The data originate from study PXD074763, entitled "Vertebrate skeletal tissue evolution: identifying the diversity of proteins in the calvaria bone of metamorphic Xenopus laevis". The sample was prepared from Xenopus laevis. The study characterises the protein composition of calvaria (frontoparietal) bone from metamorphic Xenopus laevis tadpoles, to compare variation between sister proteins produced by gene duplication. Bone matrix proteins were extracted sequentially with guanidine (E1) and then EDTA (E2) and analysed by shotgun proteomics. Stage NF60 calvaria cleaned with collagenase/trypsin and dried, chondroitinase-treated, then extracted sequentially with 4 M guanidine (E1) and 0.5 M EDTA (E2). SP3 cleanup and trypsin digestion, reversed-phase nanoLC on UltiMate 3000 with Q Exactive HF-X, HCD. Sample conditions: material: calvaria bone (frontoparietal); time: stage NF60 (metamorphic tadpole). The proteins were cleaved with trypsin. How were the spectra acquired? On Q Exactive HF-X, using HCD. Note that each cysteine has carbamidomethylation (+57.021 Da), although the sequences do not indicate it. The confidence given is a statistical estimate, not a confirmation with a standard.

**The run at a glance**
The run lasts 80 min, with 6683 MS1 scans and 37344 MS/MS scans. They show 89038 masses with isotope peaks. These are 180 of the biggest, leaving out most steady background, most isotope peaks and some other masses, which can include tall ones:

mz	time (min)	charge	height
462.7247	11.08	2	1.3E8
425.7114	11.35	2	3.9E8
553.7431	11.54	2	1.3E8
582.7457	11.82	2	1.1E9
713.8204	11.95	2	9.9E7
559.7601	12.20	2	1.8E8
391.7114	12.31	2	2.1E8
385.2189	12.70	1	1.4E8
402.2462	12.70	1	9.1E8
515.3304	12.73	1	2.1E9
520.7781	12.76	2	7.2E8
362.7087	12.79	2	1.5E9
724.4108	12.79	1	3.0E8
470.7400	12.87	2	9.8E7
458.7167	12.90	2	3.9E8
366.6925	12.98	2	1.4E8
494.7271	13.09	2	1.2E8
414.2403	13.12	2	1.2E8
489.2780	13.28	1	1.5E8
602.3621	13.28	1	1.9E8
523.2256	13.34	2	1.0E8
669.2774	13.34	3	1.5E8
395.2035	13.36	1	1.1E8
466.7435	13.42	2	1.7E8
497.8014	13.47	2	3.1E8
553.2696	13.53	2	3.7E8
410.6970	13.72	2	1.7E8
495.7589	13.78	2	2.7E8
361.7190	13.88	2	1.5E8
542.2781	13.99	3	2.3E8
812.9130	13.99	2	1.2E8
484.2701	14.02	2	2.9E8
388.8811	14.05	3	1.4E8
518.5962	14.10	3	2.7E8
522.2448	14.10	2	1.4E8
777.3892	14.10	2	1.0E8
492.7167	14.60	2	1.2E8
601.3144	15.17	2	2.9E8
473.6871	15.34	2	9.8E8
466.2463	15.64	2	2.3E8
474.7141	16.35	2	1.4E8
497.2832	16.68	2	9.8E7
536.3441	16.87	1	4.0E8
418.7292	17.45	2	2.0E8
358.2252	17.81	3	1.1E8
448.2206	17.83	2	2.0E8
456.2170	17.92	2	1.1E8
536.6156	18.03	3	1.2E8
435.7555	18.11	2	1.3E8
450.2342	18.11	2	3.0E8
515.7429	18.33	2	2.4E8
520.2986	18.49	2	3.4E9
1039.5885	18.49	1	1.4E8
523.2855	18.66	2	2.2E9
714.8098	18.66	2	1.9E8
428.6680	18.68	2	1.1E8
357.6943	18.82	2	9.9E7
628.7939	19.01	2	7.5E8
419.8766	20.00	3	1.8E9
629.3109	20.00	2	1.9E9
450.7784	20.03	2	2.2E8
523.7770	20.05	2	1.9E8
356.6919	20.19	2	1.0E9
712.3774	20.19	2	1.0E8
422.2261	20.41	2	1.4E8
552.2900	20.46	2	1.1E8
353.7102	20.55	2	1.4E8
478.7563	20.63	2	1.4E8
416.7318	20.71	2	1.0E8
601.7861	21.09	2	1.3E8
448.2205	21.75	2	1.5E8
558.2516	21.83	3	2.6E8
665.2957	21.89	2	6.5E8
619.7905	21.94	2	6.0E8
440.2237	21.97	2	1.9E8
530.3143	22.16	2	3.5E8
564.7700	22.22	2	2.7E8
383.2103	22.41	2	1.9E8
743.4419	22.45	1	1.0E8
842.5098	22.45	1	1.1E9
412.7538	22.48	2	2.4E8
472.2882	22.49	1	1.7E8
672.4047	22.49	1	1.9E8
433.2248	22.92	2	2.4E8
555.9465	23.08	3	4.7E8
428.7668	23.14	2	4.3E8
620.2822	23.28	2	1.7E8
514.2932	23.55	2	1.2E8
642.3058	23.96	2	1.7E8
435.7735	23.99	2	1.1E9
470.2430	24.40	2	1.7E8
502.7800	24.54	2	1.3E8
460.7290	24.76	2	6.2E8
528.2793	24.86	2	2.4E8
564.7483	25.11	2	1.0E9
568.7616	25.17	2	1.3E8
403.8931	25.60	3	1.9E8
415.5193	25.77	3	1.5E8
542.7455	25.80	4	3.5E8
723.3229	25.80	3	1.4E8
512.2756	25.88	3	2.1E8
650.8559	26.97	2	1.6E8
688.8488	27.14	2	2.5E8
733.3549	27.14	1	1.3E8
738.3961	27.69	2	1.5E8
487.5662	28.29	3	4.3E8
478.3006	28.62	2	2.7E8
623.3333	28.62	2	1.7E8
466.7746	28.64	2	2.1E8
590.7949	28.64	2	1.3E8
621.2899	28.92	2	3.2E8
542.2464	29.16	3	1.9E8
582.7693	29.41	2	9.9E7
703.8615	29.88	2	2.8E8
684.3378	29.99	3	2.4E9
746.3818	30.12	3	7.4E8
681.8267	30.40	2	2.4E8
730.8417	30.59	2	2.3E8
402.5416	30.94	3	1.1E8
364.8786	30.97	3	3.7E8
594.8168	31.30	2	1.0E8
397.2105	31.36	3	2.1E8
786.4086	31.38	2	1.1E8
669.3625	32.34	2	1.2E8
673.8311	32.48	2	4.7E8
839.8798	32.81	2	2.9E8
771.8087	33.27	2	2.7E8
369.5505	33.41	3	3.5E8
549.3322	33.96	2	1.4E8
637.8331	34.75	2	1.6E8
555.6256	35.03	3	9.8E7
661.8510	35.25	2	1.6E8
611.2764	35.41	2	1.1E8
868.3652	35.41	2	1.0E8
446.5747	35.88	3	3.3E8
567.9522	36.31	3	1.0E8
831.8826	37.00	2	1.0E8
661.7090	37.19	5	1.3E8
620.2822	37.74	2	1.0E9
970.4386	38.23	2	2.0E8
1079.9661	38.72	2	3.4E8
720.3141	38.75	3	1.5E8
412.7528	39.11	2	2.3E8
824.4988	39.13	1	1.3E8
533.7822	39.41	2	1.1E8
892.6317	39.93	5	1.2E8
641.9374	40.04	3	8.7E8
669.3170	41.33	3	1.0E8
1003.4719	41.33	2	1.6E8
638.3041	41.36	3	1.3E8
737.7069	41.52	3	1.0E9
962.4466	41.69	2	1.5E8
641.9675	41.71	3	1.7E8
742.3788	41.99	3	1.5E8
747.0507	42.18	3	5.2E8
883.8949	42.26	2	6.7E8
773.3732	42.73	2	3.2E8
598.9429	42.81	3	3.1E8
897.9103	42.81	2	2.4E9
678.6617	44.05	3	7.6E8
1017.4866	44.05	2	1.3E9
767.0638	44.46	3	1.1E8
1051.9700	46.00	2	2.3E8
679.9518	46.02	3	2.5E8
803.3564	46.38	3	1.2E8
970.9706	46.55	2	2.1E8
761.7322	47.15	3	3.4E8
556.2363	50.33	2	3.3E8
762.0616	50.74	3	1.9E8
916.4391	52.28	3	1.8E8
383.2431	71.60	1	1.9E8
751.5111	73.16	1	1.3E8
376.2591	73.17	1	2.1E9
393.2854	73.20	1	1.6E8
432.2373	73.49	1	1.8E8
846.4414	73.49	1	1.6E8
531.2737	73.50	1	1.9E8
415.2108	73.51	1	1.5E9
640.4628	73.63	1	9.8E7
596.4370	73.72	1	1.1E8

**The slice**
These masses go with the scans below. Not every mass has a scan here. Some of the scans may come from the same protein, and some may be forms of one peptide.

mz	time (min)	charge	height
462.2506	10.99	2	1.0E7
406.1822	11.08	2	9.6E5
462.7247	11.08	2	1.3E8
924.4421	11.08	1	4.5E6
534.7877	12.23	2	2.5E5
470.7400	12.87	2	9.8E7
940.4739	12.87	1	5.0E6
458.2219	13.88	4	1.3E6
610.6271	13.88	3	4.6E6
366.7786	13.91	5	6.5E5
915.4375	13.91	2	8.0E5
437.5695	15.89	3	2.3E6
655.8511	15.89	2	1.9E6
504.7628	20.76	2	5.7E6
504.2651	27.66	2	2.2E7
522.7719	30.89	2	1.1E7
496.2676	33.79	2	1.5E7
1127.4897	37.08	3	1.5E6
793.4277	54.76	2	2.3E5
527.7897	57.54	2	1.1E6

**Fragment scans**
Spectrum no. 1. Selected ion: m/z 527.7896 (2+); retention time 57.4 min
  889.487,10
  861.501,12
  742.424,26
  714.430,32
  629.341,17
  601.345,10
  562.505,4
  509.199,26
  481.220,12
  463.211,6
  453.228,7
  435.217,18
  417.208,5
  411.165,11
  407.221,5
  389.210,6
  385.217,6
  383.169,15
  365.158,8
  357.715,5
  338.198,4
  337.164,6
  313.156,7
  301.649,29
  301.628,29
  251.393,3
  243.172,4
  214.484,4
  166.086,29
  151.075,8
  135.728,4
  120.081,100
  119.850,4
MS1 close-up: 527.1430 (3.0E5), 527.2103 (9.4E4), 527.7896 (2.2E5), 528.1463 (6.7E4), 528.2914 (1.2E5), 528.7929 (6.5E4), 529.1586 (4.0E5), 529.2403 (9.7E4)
Matched peaks:
- immonium F, 120.081
- y1, 166.086
- y2, 313.156
- b3, 385.217
- a5, 601.345
- b5, 629.341
- a6, 714.430
- b6, 742.424
- a7, 861.501
- b7, 889.487
Sequences that fit:
1. IDRPFIFF, 0.95
From: MGC86518 protein (serpinf2.S, Q66IN0)

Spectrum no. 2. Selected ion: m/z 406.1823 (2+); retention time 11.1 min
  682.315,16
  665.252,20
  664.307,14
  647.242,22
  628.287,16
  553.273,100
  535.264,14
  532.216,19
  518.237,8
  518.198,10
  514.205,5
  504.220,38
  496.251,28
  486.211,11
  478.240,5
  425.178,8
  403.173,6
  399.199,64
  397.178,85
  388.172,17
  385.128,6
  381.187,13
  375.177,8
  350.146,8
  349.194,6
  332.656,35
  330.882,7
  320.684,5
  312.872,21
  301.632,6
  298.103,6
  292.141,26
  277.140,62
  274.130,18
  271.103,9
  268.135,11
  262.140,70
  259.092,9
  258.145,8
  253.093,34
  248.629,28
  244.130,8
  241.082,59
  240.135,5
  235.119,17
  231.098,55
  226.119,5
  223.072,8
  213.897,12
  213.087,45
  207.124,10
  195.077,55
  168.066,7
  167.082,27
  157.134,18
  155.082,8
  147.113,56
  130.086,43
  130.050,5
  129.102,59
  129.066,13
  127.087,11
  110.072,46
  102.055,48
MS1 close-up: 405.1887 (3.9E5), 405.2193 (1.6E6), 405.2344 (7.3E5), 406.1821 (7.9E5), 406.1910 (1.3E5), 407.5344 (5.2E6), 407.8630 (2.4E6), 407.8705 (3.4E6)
Matched peaks:
- a1, 102.055
- immonium H, 110.072
- int(GP-CO), 127.087
- y1-H2O, 129.102
- y1-NH3, 130.086
- y1, 147.113
- int(GP), 155.082
- int(PH-CO), 207.124
- a2, 231.098
- int(PH), 235.119
- b2-H2O, 241.082
- y2-H2O, 244.130
- y4^2+, 248.629
- int(HD), 253.093
- b2, 259.092
- y2, 262.140
- y5-H2O^2+, 268.135
- y5^2+, 277.140
- int(GPH), 292.141
- b3-H2O, 298.103
- y6-H2O^2+, 332.656
- int(PHD), 350.146
- y3-H2O, 381.187
- p-H2O^2+, 397.178
- y3, 399.199
- y4-H2O, 478.240
- y4, 496.251
- b5-H2O, 532.216
- y5-H2O, 535.264
- y5, 553.273
- b6-H2O, 647.242
- y6-H2O, 664.307
- b6, 665.252
- y6, 682.315
Sequences that fit:
1. EEGPHDK, 0.99
From: MGC86518 protein (serpinf2.S, Q66IN0)

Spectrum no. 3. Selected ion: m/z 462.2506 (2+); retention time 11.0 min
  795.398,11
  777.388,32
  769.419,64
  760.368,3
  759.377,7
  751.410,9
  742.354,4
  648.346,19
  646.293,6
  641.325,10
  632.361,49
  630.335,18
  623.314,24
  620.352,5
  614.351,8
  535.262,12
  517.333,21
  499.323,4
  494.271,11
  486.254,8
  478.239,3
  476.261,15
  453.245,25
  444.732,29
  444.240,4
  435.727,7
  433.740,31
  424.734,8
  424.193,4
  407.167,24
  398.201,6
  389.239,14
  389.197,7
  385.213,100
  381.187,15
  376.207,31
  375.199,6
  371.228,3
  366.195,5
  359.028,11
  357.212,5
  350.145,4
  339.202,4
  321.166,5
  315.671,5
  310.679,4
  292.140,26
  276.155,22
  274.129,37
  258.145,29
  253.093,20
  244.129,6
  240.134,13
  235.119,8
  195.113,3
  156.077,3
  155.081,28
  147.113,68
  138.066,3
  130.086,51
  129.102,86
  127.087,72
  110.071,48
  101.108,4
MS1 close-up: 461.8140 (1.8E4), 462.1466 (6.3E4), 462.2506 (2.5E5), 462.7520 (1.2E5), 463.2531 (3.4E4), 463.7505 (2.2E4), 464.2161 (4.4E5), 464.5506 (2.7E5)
Matched peaks:
- immonium K, 101.108
- immonium H, 110.071
- a2, 127.087
- y1-H2O, 129.102
- y1-NH3, 130.086
- y1, 147.113
- b2, 155.081
- int(PH), 235.119
- int(DK), 244.129
- int(HD), 253.093
- y2-H2O, 258.145
- b3-H2O, 274.129
- y2, 276.155
- b3, 292.140
- b6-H2O^2+, 315.671
- int(PHD), 350.145
- int(DKL), 357.212
- y3-H2O, 371.228
- y6-H2O^2+, 376.207
- int(HDK), 381.187
- y6^2+, 385.213
- b7^2+, 389.197
- y3, 389.239
- b4, 407.167
- y7-H2O^2+, 424.734
- y7^2+, 433.740
- p-H2O^2+, 453.245
- int(PHDK), 478.239
- int(DKLE), 486.254
- int(HDKL), 494.271
- y4-H2O, 499.323
- y4, 517.333
- b5, 535.262
- y5-H2O, 614.351
- a6, 620.352
- b6-H2O, 630.335
- y5, 632.361
- b6, 648.346
- y6-H2O, 751.410
- b7-H2O, 759.377
- b7-NH3, 760.368
- y6, 769.419
- b7, 777.388
Sequences that fit:
1. GPHDKLEK, 0.99
From: MGC86518 protein (serpinf2.S, Q66IN0)

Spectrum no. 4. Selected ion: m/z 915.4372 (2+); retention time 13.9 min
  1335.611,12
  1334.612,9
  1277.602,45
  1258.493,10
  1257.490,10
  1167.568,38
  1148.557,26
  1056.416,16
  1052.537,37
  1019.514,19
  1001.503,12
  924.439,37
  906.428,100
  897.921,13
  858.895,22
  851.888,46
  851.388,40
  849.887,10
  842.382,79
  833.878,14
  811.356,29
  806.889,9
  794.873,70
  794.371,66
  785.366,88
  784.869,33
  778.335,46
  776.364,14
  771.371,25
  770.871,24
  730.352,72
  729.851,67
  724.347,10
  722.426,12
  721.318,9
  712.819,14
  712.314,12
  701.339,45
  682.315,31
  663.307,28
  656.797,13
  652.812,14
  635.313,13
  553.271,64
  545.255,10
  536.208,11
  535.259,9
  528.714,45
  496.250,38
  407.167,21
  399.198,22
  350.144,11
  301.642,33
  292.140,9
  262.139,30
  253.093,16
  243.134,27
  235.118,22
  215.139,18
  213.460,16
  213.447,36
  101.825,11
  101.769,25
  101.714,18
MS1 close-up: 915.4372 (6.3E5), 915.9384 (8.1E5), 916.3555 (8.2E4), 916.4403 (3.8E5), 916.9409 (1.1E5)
Relative to scan 2, the neutral mass is about 1018.51 Da heavier. Recurring here: that scan's y2, y3, y4, y5 and y6. Moved by the same mass: scan 2's b2 to 1277.602 (b11 here).
Matched peaks:
- a2, 215.139
- int(PH), 235.118
- b2, 243.134
- int(HD), 253.093
- y2, 262.139
- int(GPH), 292.140
- int(PHD), 350.144
- y3, 399.198
- int(GPHD), 407.167
- y4, 496.250
- y5-H2O, 535.259
- y5, 553.271
- a6, 635.313
- y11^2+, 652.812
- b6, 663.307
- y6, 682.315
- y12^2+, 701.339
- y13^2+, 729.851
- y13^2+ iso1, 730.352
- b7, 778.335
- b14^2+, 784.869
- y14-H2O^2+, 785.366
- y14^2+, 794.371
- y14^2+ iso1, 794.873
- y7, 811.356
- b15^2+, 842.382
- y15-H2O^2+, 849.887
- y15^2+, 858.895
- b8, 906.428
- y8, 924.439
- b9-H2O, 1001.503
- b9, 1019.514
- y9, 1052.537
- b10, 1148.557
- y10, 1167.568
- b11, 1277.602
- b12, 1334.612
- b12 iso1, 1335.611
Sequences that fit:
1. LEEGPHDKLEEGPHDK, 0.99
From: MGC86518 protein (serpinf2.S, Q66IN0)

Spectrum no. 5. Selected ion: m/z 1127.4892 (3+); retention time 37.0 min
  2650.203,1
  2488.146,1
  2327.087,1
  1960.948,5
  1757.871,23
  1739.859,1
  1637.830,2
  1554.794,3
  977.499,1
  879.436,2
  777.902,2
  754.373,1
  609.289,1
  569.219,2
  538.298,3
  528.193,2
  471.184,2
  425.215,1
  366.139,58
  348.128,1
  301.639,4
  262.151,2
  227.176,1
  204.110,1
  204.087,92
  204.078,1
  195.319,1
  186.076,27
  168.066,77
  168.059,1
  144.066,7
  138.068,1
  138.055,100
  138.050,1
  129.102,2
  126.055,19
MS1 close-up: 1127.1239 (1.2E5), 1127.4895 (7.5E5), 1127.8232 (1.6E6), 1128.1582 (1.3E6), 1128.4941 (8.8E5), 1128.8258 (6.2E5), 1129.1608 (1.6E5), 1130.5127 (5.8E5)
Matched peaks:
- oxonium HexNAc fragment, 138.055
- oxonium HexNAc fragment, 144.066
- oxonium HexNAc-2H2O, 168.066
- oxonium HexNAc-H2O, 186.076
- oxonium HexNAc, 204.087
- b2, 227.176
- y2, 262.151
- oxonium HexHexNAc, 366.139
- y3, 425.215
- oxonium Hex2HexNAc, 528.193
- y4, 538.298
- y6, 754.373
- Y0^2+, 777.902
- Y1^2+, 879.436
- Y0, 1554.794
- Y1, 1757.871
- Y2, 1960.948
Sequences that fit:
1. LLANFN(+1825.66)QTDLYSR, 0.90
From: MGC86518 protein (serpinf2.S, Q66IN0)

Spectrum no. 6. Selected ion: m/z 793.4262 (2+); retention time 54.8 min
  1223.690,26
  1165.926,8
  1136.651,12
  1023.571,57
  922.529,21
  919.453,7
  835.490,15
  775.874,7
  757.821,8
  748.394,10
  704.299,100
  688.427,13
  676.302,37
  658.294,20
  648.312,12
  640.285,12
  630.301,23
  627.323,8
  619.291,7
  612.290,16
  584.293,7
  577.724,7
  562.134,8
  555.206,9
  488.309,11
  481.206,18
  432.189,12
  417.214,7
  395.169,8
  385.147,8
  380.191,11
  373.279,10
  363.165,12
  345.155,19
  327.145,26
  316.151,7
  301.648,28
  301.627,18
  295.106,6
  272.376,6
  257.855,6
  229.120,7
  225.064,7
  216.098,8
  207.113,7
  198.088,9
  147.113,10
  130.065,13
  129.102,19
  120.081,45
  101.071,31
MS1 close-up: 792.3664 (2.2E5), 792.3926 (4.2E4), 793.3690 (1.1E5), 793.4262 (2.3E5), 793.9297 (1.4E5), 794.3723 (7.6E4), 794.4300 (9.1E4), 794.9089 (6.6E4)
Matched peaks:
- immonium Q, 101.071
- immonium F, 120.081
- y1-H2O, 129.102
- y1, 147.113
- a2, 207.113
- int(SID), 316.151
- b3-H2O, 345.155
- b3, 363.165
- y3, 373.279
- b4-H2O, 432.189
- y4, 488.309
- y6, 688.427
- y7, 835.490
- y8, 922.529
- y9, 1023.571
- y10, 1136.651
- y11, 1223.690
Sequences that fit:
1. FSQSITSFSIDLLK, 0.99
From: MGC86518 protein (serpinf2.S, Q66IN0)

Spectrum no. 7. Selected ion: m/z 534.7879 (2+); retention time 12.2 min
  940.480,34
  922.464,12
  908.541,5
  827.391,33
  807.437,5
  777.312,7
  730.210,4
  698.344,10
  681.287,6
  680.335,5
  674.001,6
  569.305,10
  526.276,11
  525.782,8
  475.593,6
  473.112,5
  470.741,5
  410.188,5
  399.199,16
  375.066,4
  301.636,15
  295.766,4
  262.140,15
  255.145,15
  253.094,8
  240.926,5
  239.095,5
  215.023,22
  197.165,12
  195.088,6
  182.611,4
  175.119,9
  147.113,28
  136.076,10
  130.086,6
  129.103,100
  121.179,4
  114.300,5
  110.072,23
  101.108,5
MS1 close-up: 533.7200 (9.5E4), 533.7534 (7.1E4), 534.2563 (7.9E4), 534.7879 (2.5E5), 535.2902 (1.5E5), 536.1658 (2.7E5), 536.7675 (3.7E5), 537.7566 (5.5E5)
Matched peaks:
- a1, 101.108
- immonium H, 110.072
- y1-H2O, 129.103
- y1-NH3, 130.086
- y1, 147.113
- int(HD), 253.094
- y2, 262.140
- y3, 399.199
- y8^2+, 470.741
- p-H2O^2+, 525.782
- p-NH3^2+, 526.276
- y5, 569.305
- y6-H2O, 680.335
- y6, 698.344
- b7, 807.437
- y7, 827.391
- b8, 922.464
- y8, 940.480
Sequences that fit:
1. KLEEGLHDK, 0.99
From: MGC86518 protein (serpinf2.S, Q66IN0)

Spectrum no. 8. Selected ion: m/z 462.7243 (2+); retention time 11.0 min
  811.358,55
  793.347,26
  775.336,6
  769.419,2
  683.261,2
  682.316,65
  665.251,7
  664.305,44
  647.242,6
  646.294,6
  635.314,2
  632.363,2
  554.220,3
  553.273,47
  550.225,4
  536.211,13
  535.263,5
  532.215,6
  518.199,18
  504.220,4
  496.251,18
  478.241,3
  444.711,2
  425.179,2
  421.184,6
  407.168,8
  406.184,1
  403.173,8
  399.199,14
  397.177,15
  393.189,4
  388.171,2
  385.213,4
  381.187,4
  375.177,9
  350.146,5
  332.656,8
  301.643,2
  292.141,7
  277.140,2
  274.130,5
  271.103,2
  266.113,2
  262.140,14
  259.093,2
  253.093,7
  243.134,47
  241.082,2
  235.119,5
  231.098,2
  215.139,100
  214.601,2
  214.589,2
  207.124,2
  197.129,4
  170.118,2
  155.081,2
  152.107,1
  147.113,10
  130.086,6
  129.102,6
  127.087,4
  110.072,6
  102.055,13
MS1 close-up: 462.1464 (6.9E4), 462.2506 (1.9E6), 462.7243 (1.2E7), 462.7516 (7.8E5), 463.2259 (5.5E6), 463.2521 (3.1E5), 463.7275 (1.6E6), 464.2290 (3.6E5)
Relative to scan 2, this peptide measures about 113.08 Da heavier. The two peak together, so the shorter may have broken off the longer in the ion source. Shared peaks include that scan's y1, y2, y3, y4, y5, y5^2+ and y6.
Matched peaks:
- immonium E, 102.055
- immonium H, 110.072
- int(GP-CO), 127.087
- y1-H2O, 129.102
- y1-NH3, 130.086
- y1, 147.113
- int(GP), 155.081
- int(PH-CO), 207.124
- a2, 215.139
- int(EE-CO), 231.098
- int(PH), 235.119
- int(EE-H2O), 241.082
- b2, 243.134
- int(HD), 253.093
- int(EE), 259.093
- y2, 262.140
- y5^2+, 277.140
- int(GPH), 292.141
- y6-H2O^2+, 332.656
- int(PHD), 350.146
- y3-H2O, 381.187
- y7-H2O^2+, 397.177
- y3, 399.199
- y7^2+, 406.184
- int(GPHD), 407.168
- int(EGPH), 421.184
- y4-H2O, 478.241
- y4, 496.251
- y5-H2O, 535.263
- y5, 553.273
- y6-H2O, 664.305
- y6, 682.316
- y7-H2O, 793.347
- y7, 811.358
Sequences that fit:
1. LEEGPHDK, 0.99
From: MGC86518 protein (serpinf2.S, Q66IN0)

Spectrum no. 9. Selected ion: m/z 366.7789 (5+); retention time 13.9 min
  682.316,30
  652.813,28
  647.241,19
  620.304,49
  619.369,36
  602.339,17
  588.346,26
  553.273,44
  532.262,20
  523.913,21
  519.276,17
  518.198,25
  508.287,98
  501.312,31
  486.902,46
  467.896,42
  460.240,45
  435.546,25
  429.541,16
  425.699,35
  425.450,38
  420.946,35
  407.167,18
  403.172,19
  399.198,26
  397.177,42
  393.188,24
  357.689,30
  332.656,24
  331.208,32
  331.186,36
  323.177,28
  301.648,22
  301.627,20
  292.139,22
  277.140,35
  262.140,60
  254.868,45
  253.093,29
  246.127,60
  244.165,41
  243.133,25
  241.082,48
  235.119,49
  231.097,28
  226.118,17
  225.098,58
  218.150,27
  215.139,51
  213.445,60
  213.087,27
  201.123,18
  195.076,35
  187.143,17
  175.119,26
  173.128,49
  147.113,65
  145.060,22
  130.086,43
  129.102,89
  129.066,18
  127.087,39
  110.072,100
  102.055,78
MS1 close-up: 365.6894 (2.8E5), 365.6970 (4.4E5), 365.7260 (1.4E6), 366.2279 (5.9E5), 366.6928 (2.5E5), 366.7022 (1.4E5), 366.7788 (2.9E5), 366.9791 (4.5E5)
Same neutral mass as scan 4, at another charge and at about the same time. Recurring here: that scan's b2, y2, y3, y5, y6 and y11^2+.
Matched peaks:
- immonium E, 102.055
- immonium H, 110.072
- y1-H2O, 129.102
- y1-NH3, 130.086
- y1, 147.113
- a2, 215.139
- b2, 243.133
- y2, 262.140
- y5^2+, 277.140
- int(GPH), 292.139
- y6-H2O^2+, 332.656
- y7-H2O^2+, 397.177
- y3, 399.198
- int(GPHD), 407.167
- y11^3+, 435.546
- y12^3+, 467.896
- y13^3+, 486.902
- y5, 553.273
- y11^2+, 652.813
- y6, 682.316
Sequences that fit:
1. LEEGPHDKLEEGPHDK, 0.99
From: MGC86518 protein (serpinf2.S, Q66IN0)

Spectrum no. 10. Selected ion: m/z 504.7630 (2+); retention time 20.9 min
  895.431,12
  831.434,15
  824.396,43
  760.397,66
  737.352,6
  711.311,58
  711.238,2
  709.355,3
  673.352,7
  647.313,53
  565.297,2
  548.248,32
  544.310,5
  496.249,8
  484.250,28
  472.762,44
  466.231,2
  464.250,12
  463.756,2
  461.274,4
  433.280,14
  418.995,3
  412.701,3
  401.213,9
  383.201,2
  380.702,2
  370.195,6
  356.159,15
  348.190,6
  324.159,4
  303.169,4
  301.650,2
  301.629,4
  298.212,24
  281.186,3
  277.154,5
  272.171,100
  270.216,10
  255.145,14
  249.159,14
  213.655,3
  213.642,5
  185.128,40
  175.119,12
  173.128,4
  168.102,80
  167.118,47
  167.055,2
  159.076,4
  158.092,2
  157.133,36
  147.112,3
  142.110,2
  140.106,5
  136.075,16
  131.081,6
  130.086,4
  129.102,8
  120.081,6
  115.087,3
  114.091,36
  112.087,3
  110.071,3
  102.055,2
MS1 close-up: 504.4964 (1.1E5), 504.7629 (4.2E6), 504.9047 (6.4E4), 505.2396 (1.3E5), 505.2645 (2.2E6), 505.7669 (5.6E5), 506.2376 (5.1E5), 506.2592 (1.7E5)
Matched peaks: none made
Sequences that fit: not identified

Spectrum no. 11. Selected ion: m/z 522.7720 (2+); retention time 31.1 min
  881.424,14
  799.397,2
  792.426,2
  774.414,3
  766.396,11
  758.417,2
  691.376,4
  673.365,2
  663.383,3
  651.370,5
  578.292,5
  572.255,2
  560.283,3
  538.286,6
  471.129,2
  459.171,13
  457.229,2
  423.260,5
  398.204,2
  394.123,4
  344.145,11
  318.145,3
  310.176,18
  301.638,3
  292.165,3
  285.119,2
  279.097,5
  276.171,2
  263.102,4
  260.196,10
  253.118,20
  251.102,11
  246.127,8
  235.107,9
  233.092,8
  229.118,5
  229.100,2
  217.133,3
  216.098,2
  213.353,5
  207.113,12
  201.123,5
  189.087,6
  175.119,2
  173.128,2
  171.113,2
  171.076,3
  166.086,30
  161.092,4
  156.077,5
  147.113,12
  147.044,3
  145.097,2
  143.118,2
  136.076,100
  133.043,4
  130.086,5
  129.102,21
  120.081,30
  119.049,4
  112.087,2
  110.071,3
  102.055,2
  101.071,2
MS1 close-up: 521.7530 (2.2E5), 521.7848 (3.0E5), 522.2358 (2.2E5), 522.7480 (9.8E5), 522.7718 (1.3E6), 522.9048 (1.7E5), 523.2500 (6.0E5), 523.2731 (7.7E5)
Matched peaks:
- immonium Q, 101.071
- immonium F, 120.081
- y1, 166.086
- y2-H2O, 235.107
- y2, 253.118
- b2, 276.171
- b5-H2O, 560.283
- b5, 578.292
- a6, 663.383
- b6-H2O, 673.365
- b6, 691.376
- b7-H2O, 774.414
- b7, 792.426
Sequences that fit:
1. KFSQSITSF, 0.99
From: MGC86518 protein (serpinf2.S, Q66IN0)

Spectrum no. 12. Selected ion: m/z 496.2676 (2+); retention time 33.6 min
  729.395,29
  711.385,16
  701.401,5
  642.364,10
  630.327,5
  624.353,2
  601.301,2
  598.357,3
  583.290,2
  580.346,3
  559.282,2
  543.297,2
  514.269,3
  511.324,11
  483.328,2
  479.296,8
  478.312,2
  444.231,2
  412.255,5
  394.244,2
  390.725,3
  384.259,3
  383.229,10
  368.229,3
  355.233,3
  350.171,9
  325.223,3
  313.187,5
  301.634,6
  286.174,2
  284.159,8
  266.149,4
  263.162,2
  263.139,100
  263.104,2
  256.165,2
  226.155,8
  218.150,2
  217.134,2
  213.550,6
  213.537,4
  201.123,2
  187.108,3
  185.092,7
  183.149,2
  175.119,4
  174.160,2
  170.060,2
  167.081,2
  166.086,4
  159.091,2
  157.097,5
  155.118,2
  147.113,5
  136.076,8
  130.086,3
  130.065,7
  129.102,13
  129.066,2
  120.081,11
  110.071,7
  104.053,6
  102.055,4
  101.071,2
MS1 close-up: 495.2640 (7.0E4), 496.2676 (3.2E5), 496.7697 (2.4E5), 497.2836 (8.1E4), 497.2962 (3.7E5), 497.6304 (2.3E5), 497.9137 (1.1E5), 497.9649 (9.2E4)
Matched peaks:
- immonium M, 104.053
- immonium F, 120.081
- int(PS-CO), 157.097
- y1, 166.086
- int(PS-H2O), 167.081
- int(PS), 185.092
- int(SV), 187.108
- b2, 226.155
- b5^2+, 256.165
- y2, 263.139
- int(PSV-H2O), 266.149
- int(PSV), 284.159
- int(SVV), 286.174
- b3, 313.187
- y3, 350.171
- int(PSVV), 383.229
- a4, 384.259
- b4-H2O, 394.244
- b4, 412.255
- a5, 483.328
- b5, 511.324
- int(PSVVM), 514.269
- int(PSVVMS), 601.301
- b6-H2O, 624.353
- b6, 642.364
- a7, 701.401
- b7-H2O, 711.385
- b7, 729.395
Sequences that fit:
1. KPSVVMSPF, 0.99
From: MGC86518 protein (serpinf2.S, Q66IN0)

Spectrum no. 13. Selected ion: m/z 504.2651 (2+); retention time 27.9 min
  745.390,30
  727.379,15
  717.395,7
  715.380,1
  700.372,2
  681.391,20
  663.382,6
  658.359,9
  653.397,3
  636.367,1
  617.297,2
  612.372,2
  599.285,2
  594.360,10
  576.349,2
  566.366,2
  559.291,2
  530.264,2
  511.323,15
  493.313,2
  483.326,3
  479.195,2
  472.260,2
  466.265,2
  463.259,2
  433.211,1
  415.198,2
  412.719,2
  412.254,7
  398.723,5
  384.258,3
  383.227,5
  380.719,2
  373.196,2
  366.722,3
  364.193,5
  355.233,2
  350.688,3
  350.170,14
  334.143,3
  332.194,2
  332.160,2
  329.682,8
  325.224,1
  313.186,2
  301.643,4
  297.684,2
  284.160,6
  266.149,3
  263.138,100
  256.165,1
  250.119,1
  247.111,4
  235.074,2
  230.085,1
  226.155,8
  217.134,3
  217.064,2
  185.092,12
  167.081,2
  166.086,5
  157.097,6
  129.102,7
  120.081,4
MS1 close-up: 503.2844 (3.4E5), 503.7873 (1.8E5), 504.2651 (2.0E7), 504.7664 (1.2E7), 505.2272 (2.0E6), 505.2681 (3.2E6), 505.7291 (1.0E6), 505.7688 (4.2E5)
Compared with scan 12, the neutral mass is about 16.00 Da heavier. Shared peaks include scan 12's b2, b3, b4, b5, b5^2+, y1, y2 and y3. Moved by the same mass: scan 12's b6 to 658.359, b7 to 745.390.
Matched peaks:
- immonium F, 120.081
- int(PS-CO), 157.097
- y1, 166.086
- int(PS-H2O), 167.081
- int(PS), 185.092
- int(M(+15.99)S-H2O), 217.064
- b2, 226.155
- int(M(+15.99)S), 235.074
- int(VM(+15.99)), 247.111
- b5^2+, 256.165
- y2, 263.138
- int(PSV-H2O), 266.149
- int(PSV), 284.160
- b3, 313.186
- b6^2+, 329.682
- y3-H2O, 332.160
- int(VM(+15.99)S), 334.143
- y3, 350.170
- b7-H2O^2+, 364.193
- b7^2+, 373.196
- int(PSVV), 383.227
- a4, 384.258
- b4, 412.254
- b8-H2O^2+, 412.719
- int(SVVM(+15.99)), 433.211
- y4-H2O, 479.195
- a5, 483.326
- b5-H2O, 493.313
- b5, 511.323
- int(PSVVM(+15.99)), 530.264
- b6-CH4SO, 594.360
- int(PSVVM(+15.99)S), 617.297
- b6, 658.359
- b7-CH4SO, 681.391
- a7, 717.395
- b7-H2O, 727.379
- b7, 745.390
Sequences that fit:
1. KPSVVM(+15.99)SPF, 0.99
From: MGC86518 protein (serpinf2.S, Q66IN0)

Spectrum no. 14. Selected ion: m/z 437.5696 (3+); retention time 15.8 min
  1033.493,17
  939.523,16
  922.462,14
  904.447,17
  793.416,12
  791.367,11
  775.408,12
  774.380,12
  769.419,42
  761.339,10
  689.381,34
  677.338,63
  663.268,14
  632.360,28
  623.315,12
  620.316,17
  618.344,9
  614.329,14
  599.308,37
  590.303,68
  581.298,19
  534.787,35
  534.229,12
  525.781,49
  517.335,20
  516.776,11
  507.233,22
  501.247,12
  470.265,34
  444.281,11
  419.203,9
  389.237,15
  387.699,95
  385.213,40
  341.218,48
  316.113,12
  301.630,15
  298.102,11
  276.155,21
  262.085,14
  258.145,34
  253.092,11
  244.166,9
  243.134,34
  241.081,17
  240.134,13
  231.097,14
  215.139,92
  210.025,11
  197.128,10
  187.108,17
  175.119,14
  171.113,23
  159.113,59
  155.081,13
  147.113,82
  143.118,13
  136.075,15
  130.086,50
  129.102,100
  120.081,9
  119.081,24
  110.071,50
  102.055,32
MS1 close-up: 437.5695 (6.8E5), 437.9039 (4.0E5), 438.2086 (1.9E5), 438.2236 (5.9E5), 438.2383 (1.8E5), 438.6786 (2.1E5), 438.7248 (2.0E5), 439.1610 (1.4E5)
Matched peaks:
- immonium E, 102.055
- immonium H, 110.071
- y1-H2O, 129.102
- y1-NH3, 130.086
- int(GL-CO), 143.118
- y1, 147.113
- int(GL), 171.113
- a2, 215.139
- b2, 243.134
- int(HD), 253.092
- y2-H2O, 258.145
- y2, 276.155
- int(EEG-H2O), 298.102
- int(EEG), 316.113
- y6^2+, 385.213
- y3, 389.237
- y8^2+, 470.265
- y4, 517.335
- y9-H2O^2+, 525.781
- y9^2+, 534.787
- y10-H2O^2+, 590.303
- y10^2+, 599.308
- y5, 632.360
- y6, 769.419
- b8-H2O, 904.447
- b8, 922.462
- y8, 939.523
Sequences that fit:
1. LEEGLHDKLEK, 0.99
From: MGC86518 protein (serpinf2.S, Q66IN0)

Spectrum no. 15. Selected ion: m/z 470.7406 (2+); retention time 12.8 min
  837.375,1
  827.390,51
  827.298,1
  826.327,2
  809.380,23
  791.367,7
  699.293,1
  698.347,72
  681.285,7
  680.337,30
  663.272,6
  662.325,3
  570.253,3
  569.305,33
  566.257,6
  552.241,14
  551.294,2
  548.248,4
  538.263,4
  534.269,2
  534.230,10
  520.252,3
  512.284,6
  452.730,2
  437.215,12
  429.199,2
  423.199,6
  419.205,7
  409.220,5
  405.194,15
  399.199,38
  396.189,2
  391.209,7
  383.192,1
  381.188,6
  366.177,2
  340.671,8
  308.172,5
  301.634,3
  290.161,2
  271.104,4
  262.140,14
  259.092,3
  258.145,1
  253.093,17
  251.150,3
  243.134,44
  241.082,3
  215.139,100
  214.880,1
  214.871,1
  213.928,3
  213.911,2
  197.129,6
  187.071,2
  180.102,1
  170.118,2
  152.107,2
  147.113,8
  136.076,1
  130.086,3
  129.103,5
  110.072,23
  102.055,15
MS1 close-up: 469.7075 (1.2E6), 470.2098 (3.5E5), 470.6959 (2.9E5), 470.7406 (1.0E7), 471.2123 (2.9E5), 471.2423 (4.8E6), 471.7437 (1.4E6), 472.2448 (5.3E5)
Compared with scan 7, the neutral mass is about 128.09 Da lighter. Recurring here: scan 7's y1, y2, y3, y5, y6 and y7.
Matched peaks:
- immonium E, 102.055
- immonium H, 110.072
- y1-H2O, 129.103
- y1-NH3, 130.086
- y1, 147.113
- int(EG), 187.071
- a2, 215.139
- int(EE-H2O), 241.082
- b2, 243.134
- int(LH), 251.150
- int(HD), 253.093
- int(EE), 259.092
- y2, 262.140
- int(GLH), 308.172
- y6-H2O^2+, 340.671
- int(LHD), 366.177
- y3-H2O, 381.188
- y3, 399.199
- y7-H2O^2+, 405.194
- int(GLHD), 423.199
- b4, 429.199
- int(EGLH), 437.215
- y4, 512.284
- y5-H2O, 551.294
- y5, 569.305
- y6-H2O, 680.337
- y6, 698.347
- y7-H2O, 809.380
- y7, 827.390
Sequences that fit:
1. LEEGLHDK, 0.99
From: MGC86518 protein (serpinf2.S, Q66IN0)

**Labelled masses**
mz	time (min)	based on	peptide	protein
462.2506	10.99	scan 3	GPHDKLEK	serpinf2.S
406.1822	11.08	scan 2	EEGPHDK	serpinf2.S
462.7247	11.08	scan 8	LEEGPHDK	serpinf2.S
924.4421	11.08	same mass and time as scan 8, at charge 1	LEEGPHDK	serpinf2.S
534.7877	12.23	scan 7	KLEEGLHDK	serpinf2.S
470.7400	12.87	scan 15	LEEGLHDK	serpinf2.S
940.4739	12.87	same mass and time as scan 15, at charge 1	LEEGLHDK	serpinf2.S
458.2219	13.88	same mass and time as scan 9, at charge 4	LEEGPHDKLEEGPHDK	serpinf2.S
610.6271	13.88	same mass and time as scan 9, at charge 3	LEEGPHDKLEEGPHDK	serpinf2.S
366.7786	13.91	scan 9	LEEGPHDKLEEGPHDK	serpinf2.S
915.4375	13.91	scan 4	LEEGPHDKLEEGPHDK	serpinf2.S
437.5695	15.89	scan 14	LEEGLHDKLEK	serpinf2.S
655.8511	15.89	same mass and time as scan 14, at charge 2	LEEGLHDKLEK	serpinf2.S
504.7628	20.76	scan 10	unlabelled	-
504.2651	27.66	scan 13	KPSVVM(+15.99)SPF	serpinf2.S
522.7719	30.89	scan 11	KFSQSITSF	serpinf2.S
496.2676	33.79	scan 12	KPSVVMSPF	serpinf2.S
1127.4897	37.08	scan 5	LLANFN(+1825.66)QTDLYSR	serpinf2.S
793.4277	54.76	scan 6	FSQSITSFSIDLLK	serpinf2.S
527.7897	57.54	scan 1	IDRPFIFF	serpinf2.S

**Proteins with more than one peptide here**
- Scans 1, 2, 3, 4, 5, 6, 7, 8, 9, 11, 12, 13, 14 and 15: 12 peptides of MGC86518 protein (serpinf2.S, Q66IN0). These scans cover residues 229-263, 328-342, 350-358, 560-572 and 657-664 of its 705 residues.